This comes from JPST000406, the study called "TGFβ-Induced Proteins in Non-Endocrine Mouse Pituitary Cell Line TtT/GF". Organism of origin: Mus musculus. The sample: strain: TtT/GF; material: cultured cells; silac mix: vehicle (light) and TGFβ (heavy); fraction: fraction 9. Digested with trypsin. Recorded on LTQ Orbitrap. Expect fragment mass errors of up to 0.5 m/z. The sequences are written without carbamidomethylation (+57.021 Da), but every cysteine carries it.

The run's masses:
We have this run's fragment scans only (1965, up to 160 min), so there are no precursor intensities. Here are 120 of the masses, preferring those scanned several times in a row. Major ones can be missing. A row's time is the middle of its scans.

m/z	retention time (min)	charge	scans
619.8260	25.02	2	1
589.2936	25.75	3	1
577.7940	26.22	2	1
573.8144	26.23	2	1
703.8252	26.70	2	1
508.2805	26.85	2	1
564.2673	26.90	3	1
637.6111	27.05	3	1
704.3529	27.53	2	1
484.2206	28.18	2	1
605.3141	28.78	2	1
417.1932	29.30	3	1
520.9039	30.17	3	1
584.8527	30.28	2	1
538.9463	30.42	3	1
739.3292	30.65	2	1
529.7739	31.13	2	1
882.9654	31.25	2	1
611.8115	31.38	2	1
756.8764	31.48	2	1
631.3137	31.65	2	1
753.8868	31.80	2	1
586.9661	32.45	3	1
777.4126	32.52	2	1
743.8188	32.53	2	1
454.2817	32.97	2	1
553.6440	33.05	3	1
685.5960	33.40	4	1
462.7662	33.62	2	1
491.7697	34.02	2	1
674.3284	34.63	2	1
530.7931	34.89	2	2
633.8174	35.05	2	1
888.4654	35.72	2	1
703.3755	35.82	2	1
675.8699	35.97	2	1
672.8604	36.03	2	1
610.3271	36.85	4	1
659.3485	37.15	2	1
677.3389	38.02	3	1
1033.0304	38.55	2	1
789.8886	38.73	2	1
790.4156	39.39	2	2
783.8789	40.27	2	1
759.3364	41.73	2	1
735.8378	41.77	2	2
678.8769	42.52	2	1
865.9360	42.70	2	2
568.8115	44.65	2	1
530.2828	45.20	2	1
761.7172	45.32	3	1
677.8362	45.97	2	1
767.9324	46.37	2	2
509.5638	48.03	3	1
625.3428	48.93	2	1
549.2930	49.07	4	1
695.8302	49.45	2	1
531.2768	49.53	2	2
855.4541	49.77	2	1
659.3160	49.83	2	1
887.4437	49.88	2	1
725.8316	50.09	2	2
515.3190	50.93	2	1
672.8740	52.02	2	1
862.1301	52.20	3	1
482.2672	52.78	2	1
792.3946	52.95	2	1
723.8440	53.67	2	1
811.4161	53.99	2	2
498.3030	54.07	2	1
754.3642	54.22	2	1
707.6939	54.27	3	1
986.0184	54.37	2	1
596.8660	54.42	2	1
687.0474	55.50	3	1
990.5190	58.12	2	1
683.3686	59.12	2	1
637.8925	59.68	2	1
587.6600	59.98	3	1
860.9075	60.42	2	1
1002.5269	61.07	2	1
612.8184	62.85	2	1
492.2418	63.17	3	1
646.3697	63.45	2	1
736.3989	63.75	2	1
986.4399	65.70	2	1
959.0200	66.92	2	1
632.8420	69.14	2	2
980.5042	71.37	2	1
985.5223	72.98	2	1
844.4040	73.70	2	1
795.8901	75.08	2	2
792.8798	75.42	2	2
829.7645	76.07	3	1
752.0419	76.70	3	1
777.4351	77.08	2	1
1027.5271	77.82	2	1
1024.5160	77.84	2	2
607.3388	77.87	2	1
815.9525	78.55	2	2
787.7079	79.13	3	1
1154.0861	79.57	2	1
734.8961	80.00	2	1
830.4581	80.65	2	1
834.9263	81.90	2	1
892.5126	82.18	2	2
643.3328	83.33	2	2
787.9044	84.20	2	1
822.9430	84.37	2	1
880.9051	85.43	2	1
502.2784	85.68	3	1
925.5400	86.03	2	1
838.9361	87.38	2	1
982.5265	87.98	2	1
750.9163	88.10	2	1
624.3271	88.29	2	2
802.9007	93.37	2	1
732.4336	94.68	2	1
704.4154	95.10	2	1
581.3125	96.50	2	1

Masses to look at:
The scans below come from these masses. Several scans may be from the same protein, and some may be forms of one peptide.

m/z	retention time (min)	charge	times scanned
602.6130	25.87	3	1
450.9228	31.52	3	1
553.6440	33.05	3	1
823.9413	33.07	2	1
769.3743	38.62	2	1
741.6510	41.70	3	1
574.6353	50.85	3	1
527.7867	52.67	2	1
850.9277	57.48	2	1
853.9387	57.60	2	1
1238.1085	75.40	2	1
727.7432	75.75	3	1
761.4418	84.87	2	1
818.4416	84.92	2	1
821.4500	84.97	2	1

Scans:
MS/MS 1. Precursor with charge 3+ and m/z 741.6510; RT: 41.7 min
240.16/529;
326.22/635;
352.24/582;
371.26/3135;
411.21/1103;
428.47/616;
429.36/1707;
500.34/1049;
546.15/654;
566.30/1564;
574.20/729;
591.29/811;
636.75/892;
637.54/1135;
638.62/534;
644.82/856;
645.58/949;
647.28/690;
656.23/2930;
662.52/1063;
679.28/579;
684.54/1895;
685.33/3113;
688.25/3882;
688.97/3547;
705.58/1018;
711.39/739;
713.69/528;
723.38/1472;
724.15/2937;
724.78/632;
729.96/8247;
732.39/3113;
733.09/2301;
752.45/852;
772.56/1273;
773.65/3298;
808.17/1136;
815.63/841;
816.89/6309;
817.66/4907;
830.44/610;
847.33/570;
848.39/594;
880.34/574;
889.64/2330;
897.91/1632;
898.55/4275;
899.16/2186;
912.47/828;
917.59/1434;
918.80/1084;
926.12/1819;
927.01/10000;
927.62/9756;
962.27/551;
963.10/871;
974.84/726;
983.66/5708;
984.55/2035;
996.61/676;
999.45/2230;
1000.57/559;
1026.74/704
Best hit: CPIGYSGLSCESCDAHFTR[+6.0201] (very strong, 99%)
From: Basement membrane-specific heparan sulfate proteoglycan core protein (Hspg2, E9PZ16)
Ions assigned:
mz,ion
240.16,b2-H2O
371.26,b3
411.21,y3-H2O or b4-NH3
429.36,y3
500.34,y8^2+
566.30,y4
591.29,b5
637.54,y5
638.62,y5 M+1
644.82,y10^2+
647.28,b12-H2O^2+
656.23,b12^2+ or y17^3+
679.28,y11-H2O^2+
688.25,y11^2+
752.45,y6
773.65,y13^2+
816.89,y14^2+
830.44,b8-H2O
848.39,b8
897.91,b16^2+
898.55,y15^2+
912.47,y7
927.01,y16^2+
983.66,y17^2+
999.45,y8
1000.57,y8 M+1

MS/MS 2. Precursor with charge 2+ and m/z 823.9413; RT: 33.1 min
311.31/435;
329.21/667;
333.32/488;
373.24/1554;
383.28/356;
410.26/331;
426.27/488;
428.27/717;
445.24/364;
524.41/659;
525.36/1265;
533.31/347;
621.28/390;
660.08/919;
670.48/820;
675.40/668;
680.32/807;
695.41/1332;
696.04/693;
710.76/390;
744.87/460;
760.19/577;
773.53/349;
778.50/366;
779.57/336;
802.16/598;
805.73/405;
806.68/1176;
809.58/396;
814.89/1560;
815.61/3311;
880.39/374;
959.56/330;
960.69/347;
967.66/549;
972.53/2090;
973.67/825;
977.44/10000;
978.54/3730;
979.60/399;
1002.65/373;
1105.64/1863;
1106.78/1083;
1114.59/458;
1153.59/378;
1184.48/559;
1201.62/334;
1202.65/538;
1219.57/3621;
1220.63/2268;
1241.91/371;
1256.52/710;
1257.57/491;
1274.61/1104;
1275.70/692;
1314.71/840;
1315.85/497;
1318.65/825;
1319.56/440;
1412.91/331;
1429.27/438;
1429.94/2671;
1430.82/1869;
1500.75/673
Best hit: TGVAVNKPAEFTVDAK (very strong, 99%)
From: Filamin-A (Flna, Q8BTM8)
Ions assigned:
mz,ion
311.31,b4-H2O
329.21,b4
333.32,y3
410.26,b5-H2O
428.27,b5
524.41,b6-H2O
525.36,b6-NH3
533.31,y5
660.08,y12^2+
670.48,b7
680.32,y6
695.41,y13^2+
744.87,y14^2+
773.53,y15^2+
809.58,y7
814.89,precursor-H2O^2+
880.39,y8
959.56,y9-H2O
967.66,b10
977.44,y9
978.54,y9 M+1
1105.64,y10
1106.78,y10 M+1
1114.59,b11
1201.62,y11-H2O
1202.65,y11-NH3
1219.57,y11
1220.63,y11 M+1
1314.71,b13
1315.85,b13 M+1
1318.65,y12
1319.56,y12 M+1
1429.94,b14
1430.82,b14 M+1
1500.75,b15

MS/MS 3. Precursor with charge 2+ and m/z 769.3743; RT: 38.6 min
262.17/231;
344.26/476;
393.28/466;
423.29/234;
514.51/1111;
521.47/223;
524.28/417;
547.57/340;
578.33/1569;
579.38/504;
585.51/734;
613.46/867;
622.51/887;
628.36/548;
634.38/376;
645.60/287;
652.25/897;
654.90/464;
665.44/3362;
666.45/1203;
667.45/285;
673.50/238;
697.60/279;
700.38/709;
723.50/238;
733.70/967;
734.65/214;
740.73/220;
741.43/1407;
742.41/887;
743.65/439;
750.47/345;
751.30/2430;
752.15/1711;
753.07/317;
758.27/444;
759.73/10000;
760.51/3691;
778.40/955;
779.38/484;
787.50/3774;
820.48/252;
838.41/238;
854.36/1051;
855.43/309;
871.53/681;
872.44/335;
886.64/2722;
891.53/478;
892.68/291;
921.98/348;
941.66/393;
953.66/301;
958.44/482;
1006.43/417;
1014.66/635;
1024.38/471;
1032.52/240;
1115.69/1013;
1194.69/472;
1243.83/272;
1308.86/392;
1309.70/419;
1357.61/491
Best hit: MYQTQVSDAGLYR[+6.0201] (very strong, 99%)
From: Prostaglandin F2 receptor negative regulator (Ptgfrn, Q9WV91)
Ions assigned:
mz,ion
344.26,y2
423.29,b3
514.51,y4
524.28,b4
585.51,y5
613.46,y11-H2O^2+
622.51,y11^2+
634.38,b5-H2O
652.25,b5
700.38,y6
723.50,a6
751.30,b6
787.50,y7
820.48,b7-H2O
838.41,b7
886.64,y8
953.66,b8
1006.43,b9-H2O
1014.66,y9
1024.38,b9
1115.69,y10
1194.69,b11
1243.83,y11
1357.61,b12

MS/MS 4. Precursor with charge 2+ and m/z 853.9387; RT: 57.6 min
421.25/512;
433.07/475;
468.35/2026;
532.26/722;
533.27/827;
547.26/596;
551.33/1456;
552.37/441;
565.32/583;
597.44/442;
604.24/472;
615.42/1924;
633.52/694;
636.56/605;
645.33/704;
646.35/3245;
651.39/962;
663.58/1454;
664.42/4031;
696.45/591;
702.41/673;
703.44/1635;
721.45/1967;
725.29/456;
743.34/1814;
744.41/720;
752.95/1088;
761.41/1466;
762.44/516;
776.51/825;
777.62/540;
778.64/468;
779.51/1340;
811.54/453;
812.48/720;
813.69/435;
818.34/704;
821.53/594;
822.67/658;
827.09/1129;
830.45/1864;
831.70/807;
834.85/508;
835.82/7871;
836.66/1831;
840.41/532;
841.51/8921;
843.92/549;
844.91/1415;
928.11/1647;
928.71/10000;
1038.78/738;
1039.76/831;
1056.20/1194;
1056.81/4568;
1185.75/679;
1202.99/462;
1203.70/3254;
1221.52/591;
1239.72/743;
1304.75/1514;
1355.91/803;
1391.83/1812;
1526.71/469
Best hit: TTLSTFQSPEFSVTR[+6.0201] (very strong, 99%)
From: Sorting nexin-5 (Snx5, Q9D8U8)
Ions assigned:
mz,ion
421.25,y7^2+
468.35,y4
597.44,y5-H2O
615.42,y5
633.52,b6-H2O
651.39,b6
696.45,y12^2+
752.95,y13^2+
761.41,b7-H2O
779.51,b7
841.51,y7
844.91,precursor-H2O^2+
928.71,y8
1056.81,y9
1185.75,y10-H2O
1203.70,y10
1239.72,b11
1304.75,y11
1391.83,y12
1526.71,b14

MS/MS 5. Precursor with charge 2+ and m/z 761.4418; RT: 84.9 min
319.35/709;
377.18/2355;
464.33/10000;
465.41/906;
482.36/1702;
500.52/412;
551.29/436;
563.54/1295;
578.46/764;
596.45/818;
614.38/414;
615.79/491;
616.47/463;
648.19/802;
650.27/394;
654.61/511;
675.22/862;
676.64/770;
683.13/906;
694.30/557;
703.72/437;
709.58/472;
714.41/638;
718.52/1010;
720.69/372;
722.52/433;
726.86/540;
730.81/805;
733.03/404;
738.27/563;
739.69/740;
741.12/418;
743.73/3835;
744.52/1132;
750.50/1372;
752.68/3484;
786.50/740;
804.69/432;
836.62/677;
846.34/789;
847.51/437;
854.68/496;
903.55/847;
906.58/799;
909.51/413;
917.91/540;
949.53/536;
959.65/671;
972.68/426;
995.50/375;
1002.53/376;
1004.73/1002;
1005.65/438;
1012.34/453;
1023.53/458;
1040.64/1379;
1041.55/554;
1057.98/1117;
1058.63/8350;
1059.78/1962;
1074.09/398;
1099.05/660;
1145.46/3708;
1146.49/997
Best hit: SFQEILQIVSPVR[+6.0201] (very strong, 98%)
From: Protein MON2 homolog (Mon2, Q80TL7)
Ions assigned:
mz,ion
377.18,y3
464.33,y4
465.41,y4 M+1
563.54,y5
718.52,b6
752.68,precursor-H2O^2+
786.50,y7-H2O
846.34,b7
847.51,b7 M+1
959.65,b8
1040.64,b9-H2O
1058.63,b9
1059.78,b9 M+1
1145.46,b10
1146.49,b10 M+1

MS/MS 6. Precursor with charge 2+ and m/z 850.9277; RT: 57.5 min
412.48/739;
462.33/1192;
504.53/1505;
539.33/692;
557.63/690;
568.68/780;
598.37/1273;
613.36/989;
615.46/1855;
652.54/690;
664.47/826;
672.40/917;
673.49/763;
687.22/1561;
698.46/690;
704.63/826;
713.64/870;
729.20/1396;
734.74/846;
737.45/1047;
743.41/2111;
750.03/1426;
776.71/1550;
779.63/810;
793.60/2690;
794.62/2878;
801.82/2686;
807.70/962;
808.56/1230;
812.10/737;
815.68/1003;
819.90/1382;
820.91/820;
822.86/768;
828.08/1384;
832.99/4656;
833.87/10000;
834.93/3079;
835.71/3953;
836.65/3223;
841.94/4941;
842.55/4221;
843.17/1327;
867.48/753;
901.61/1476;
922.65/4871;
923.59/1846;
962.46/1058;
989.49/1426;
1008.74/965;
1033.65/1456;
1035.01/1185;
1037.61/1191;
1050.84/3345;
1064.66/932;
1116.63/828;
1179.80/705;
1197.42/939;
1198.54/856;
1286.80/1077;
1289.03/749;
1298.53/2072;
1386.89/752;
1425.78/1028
Compared with scan 4, this peptide measures about 6.02 Da lighter. Shared peaks include that scan's b7. Moved by the same mass, divided by the ion's charge: scan 4's y4 to 462.33, y7 to 835.71, y8 to 922.65, y9 to 1050.84, y13^2+ to 750.03.
Best hit: TTLSTFQSPEFSVTR (very strong, 99%)
From: Sorting nexin-5 (Snx5, Q9D8U8)
Ions assigned:
mz,ion
462.33,y4
504.53,b5
750.03,y13^2+
779.63,b7
835.71,y7
841.94,precursor-H2O^2+
922.65,y8
923.59,y8 M+1
1033.65,y9-NH3
1050.84,y9
1179.80,y10-H2O
1425.78,b13

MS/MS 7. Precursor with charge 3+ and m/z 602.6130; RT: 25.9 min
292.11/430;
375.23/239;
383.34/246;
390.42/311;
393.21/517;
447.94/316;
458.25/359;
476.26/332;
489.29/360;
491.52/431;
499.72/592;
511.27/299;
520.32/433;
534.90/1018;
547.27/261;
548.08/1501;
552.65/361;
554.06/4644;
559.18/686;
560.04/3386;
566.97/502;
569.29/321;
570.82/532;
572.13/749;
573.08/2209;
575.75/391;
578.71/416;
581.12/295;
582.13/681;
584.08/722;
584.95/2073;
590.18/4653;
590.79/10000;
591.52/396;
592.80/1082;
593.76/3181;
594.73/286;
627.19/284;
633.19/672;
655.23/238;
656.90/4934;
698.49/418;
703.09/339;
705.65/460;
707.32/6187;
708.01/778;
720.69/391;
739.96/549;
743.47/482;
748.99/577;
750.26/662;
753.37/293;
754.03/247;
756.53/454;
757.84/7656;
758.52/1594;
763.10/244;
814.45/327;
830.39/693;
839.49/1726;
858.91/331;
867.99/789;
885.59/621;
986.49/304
Best hit: AGYTTDESSSSSLHTTR[+6.0201] (very strong, 99%)
From: RNA-binding protein FXR2 (Fxr2, Q9WVR4)
Ions assigned:
mz,ion
292.11,b3
383.34,y3
393.21,b4
520.32,y4
534.90,y10^2+ or b11-H2O^2+
560.04,y15^3+
573.08,y16-H2O^3+
656.90,y12^2+
707.32,y13^2+
757.84,y14^2+
839.49,y15^2+
867.99,y16^2+

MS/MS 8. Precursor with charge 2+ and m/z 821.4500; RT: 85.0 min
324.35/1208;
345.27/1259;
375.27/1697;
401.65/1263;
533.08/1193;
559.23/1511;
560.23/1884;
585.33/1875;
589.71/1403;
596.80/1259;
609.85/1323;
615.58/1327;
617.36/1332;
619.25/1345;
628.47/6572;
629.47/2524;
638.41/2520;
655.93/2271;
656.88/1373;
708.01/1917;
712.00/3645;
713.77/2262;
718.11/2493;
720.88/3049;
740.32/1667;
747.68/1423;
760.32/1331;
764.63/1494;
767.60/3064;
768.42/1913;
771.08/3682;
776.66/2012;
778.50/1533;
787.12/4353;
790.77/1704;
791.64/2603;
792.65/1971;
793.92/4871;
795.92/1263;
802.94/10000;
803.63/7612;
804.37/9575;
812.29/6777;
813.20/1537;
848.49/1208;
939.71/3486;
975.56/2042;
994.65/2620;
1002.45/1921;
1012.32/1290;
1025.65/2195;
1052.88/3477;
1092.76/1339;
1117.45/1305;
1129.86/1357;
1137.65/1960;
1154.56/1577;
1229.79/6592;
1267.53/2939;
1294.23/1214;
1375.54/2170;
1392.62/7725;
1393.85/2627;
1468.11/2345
Best hit: NFISQIVAENLYPK[+6.0201] (weak, 60%); else another sequence or form (weak, 40%)
From: Torsin-1B (Tor1b, Q9ER41), if the peptide is right
Ions assigned:
mz,ion
375.27,b3
764.63,y13^2+
812.29,precursor-H2O^2+
939.71,y8
1052.88,y9
1229.79,b11
1392.62,b12

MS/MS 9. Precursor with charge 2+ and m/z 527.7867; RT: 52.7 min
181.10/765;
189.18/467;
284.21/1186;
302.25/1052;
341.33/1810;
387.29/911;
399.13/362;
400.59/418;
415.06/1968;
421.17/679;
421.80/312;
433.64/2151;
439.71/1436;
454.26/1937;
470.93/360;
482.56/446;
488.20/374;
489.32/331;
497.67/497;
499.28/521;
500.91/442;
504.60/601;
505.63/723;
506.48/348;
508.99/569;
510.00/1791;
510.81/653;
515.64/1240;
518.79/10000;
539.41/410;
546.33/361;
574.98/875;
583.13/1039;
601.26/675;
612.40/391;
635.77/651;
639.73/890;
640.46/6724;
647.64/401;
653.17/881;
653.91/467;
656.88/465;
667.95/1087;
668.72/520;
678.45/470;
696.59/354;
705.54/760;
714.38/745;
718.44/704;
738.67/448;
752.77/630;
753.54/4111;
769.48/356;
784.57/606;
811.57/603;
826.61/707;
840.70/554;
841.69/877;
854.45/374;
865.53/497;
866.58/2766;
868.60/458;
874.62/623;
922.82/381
Best hit: STLIDALCR[+6.0201] (very strong, 99%)
From: Tripeptidyl-peptidase 2 (Tpp2, Q64514)
Ions assigned:
mz,ion
181.10,y1
189.18,b2
284.21,b3-H2O
302.25,b3
341.33,y2
387.29,a4
454.26,y3
518.79,precursor-H2O^2+
601.26,b6
640.46,y5
696.59,b7-H2O
714.38,b7
753.54,y6
866.58,y7
874.62,b8

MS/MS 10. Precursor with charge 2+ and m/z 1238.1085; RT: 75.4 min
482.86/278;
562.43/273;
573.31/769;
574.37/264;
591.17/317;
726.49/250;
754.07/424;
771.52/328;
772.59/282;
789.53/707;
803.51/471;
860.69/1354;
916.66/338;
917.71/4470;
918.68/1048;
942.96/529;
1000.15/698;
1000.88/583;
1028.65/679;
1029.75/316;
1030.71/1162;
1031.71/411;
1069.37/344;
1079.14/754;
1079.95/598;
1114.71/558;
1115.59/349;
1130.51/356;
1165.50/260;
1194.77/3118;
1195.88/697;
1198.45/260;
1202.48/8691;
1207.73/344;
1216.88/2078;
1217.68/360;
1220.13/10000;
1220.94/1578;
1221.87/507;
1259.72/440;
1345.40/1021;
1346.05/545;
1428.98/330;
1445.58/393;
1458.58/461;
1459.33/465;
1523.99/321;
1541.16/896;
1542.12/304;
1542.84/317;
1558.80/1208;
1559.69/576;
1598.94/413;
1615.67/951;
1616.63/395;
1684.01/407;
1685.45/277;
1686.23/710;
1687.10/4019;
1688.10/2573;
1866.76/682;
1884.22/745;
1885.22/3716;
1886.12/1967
Best hit: CSATGNPTPMLEWIGGPSGQLPAK[+6.0201] (very strong, 99%)
From: Basement membrane-specific heparan sulfate proteoglycan core protein (Hspg2, E9PZ16)
Ions assigned:
mz,ion
562.43,y5
573.31,b6-H2O
771.52,b8-H2O
789.53,b8
803.51,y8
860.69,y9
917.71,y10
918.68,y10 M+1
1000.15,y19^2+
1028.65,y20^2+
1030.71,y11
1031.71,y11 M+1
1114.71,y22^2+
1216.88,y12
1259.72,b12
1346.05,y13
1558.80,b14
1559.69,b14 M+1
1598.94,b15-NH3
1687.10,y16
1688.10,y16 M+1
1885.22,y18
1886.12,y18 M+1

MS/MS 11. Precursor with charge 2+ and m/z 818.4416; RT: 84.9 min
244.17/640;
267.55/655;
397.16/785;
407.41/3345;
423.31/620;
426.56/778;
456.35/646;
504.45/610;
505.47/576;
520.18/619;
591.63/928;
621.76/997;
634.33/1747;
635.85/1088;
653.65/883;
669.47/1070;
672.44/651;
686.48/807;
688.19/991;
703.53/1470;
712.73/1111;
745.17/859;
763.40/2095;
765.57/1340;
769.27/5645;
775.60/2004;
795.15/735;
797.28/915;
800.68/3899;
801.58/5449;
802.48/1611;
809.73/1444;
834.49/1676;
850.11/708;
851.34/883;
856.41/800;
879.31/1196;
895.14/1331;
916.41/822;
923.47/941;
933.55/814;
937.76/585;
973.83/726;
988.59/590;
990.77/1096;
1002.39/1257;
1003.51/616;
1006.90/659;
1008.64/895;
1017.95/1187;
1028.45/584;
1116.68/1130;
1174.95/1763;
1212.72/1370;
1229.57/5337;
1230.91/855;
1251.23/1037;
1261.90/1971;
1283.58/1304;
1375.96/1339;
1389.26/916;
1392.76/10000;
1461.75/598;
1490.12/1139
Best hit: NFISQIVAENLYPK (very strong, 99%)
From: Torsin-1B (Tor1b, Q9ER41)
Ions assigned:
mz,ion
407.41,y3
520.18,y4
634.33,y5
686.48,b6-NH3
688.19,y12^2+
703.53,b6
763.40,y6
809.73,precursor-H2O^2+
834.49,y7
856.41,b8-NH3
933.55,y8
1002.39,b9
1003.51,b9 M+1
1028.45,y9-H2O
1116.68,b10
1174.95,y10
1212.72,b11-NH3
1229.57,b11
1261.90,y11
1392.76,b12
1461.75,a13

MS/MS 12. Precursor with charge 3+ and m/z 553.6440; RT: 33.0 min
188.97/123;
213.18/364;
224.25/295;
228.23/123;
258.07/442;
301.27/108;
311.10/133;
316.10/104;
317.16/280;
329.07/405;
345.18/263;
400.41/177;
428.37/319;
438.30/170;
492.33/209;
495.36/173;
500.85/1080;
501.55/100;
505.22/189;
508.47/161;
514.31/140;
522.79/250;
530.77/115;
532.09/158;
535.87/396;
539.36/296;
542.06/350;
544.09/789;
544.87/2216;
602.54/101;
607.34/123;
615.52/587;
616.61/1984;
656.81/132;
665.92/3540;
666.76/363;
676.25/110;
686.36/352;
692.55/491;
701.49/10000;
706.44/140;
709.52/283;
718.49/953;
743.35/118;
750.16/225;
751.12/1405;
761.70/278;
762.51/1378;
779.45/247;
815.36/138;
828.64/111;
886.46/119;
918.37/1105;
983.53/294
Against scan 2, the neutral mass is about 12.04 Da heavier. Shared peaks include that scan's b4 and b5. Moved by the same mass, divided by the ion's charge: that scan's y12^2+ to 665.92, y13^2+ to 701.49, y14^2+ to 751.12, y15^2+ to 779.45.
Best hit: TGVAVNK[+6.0201]PAEFTVDAK[+6.0201] (very strong, 99%)
From: Filamin-A (Flna, Q8BTM8)
Ions assigned:
mz,ion
224.25,y2
258.07,b3
329.07,b4
428.37,b5
492.33,y9^2+
539.36,y5
616.61,y11^2+
665.92,y12^2+
686.36,y6
692.55,y13-H2O^2+
701.49,y13^2+
709.52,b14-H2O^2+
718.49,b14^2+
751.12,y14^2+
779.45,y15^2+
983.53,y9

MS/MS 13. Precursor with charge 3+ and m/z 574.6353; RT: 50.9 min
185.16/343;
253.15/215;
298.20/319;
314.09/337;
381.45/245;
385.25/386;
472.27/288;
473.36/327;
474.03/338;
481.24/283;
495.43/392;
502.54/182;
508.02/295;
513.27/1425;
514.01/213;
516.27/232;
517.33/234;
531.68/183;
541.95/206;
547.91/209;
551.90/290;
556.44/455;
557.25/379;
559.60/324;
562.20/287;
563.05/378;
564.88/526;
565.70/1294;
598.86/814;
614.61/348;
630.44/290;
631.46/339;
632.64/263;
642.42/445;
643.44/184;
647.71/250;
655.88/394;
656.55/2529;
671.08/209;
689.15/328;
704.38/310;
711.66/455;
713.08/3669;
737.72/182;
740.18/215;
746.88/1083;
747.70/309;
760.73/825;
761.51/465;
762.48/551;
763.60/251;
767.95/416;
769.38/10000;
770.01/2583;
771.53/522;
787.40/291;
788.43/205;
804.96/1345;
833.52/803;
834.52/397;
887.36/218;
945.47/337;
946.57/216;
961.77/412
Best hit: LALLDNHSSEFNVTR[+6.0201] (very strong, 99%)
From: Lon protease homolog, mitochondrial (Lonp1, Q8CGK3)
Ions assigned:
mz,ion
185.16,b2
298.20,b3
381.45,y3
473.36,y8^2+
495.43,y4
541.95,y9^2+
598.86,y10^2+
642.42,y5
643.44,y5 M+1
656.55,y11^2+
713.08,y12^2+
760.73,y13-H2O^2+
769.38,y13^2+
804.96,y14^2+
945.47,y8
946.57,y8 M+1

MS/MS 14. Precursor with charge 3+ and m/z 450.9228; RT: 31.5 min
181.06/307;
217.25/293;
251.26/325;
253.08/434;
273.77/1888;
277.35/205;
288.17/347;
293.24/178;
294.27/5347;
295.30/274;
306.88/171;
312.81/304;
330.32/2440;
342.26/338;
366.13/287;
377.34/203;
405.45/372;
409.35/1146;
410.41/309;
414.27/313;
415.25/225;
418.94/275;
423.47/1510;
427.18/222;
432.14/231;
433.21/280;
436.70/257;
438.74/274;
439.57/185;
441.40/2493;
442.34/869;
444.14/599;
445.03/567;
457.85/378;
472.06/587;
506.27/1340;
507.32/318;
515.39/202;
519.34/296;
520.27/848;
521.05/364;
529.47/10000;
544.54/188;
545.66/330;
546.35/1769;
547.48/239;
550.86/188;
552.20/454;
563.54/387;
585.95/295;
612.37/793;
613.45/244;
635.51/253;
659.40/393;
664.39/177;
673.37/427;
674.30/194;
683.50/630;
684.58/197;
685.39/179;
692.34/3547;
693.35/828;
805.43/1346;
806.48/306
Best hit: R[+6.0201]TLEGELHDLR[+6.0201] (very strong, 99%)
From: Prelamin-A/C (Lmna, P48678)
Ions assigned:
mz,ion
181.06,y1
294.27,y2
330.32,y5^2+
377.34,b3
409.35,y3
410.41,y3 M+1
423.47,y7^2+
506.27,b4
507.32,b4 M+1
520.27,b9-H2O^2+
529.47,b9^2+
546.35,y4
547.48,y4 M+1
659.40,y5
692.34,b6
693.35,b6 M+1
805.43,b7
806.48,b7 M+1

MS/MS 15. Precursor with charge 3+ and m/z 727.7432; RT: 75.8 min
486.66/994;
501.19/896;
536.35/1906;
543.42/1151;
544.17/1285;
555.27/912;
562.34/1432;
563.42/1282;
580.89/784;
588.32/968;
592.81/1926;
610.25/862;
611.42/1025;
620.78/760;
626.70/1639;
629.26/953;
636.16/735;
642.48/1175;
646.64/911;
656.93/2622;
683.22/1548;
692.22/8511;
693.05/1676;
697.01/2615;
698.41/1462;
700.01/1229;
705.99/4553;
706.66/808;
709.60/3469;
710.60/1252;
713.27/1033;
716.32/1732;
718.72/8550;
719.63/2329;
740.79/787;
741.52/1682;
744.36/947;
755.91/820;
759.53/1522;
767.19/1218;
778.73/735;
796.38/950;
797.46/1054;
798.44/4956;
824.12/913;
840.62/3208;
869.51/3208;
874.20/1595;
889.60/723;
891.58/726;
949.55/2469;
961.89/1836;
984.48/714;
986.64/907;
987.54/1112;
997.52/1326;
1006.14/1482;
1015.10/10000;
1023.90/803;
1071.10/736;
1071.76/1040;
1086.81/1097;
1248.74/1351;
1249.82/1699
Best hit: NPAFK[+6.0201]PVLVVIQAGDDNLMK[+6.0201] (strong, 90%)
From: Monofunctional C1-tetrahydrofolate synthase, mitochondrial (Mthfd1l, Q3V3R1)
Ions assigned:
mz,ion
536.35,b10^2+ or a5
656.93,b12^2+
692.22,b13^2+
741.52,y6
778.73,b15^2+
798.44,y7
869.51,y8
949.55,b18^2+
997.52,y9
1015.10,b19^2+
1071.76,b10

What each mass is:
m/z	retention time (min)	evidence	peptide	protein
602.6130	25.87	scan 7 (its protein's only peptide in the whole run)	AGYTTDESSSSSLHTTR[+6.0201]	Fxr2 (rests on one peptide)
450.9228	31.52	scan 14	R[+6.0201]TLEGELHDLR[+6.0201]	Lmna
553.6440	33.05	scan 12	TGVAVNK[+6.0201]PAEFTVDAK[+6.0201]	Flna
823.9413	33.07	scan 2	TGVAVNKPAEFTVDAK	Flna
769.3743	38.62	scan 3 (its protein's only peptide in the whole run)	MYQTQVSDAGLYR[+6.0201]	Ptgfrn (rests on one peptide)
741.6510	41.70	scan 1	CPIGYSGLSCESCDAHFTR[+6.0201]	Hspg2
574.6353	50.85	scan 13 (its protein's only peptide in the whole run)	LALLDNHSSEFNVTR[+6.0201]	Lonp1 (rests on one peptide)
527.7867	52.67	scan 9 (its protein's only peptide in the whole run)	STLIDALCR[+6.0201]	Tpp2 (rests on one peptide)
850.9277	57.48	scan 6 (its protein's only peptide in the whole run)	TTLSTFQSPEFSVTR	Snx5 (rests on one peptide)
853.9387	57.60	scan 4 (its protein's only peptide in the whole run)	TTLSTFQSPEFSVTR[+6.0201]	Snx5 (rests on one peptide)
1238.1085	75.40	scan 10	CSATGNPTPMLEWIGGPSGQLPAK[+6.0201]	Hspg2
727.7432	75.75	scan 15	NPAFK[+6.0201]PVLVVIQAGDDNLMK[+6.0201]	Mthfd1l
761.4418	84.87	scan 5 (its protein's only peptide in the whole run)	SFQEILQIVSPVR[+6.0201]	Mon2 (rests on one peptide)
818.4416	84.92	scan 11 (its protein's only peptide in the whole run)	NFISQIVAENLYPK	Tor1b (rests on one peptide)
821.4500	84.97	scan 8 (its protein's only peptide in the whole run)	NFISQIVAENLYPK[+6.0201] (uncertain)	Tor1b, if the peptide is right (rests on one peptide)

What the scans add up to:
- Scans 1 and 10: 2 peptides of Basement membrane-specific heparan sulfate proteoglycan core protein (Hspg2, E9PZ16). These scans cover residues 733-751 and 1886-1909 of its 4383 residues.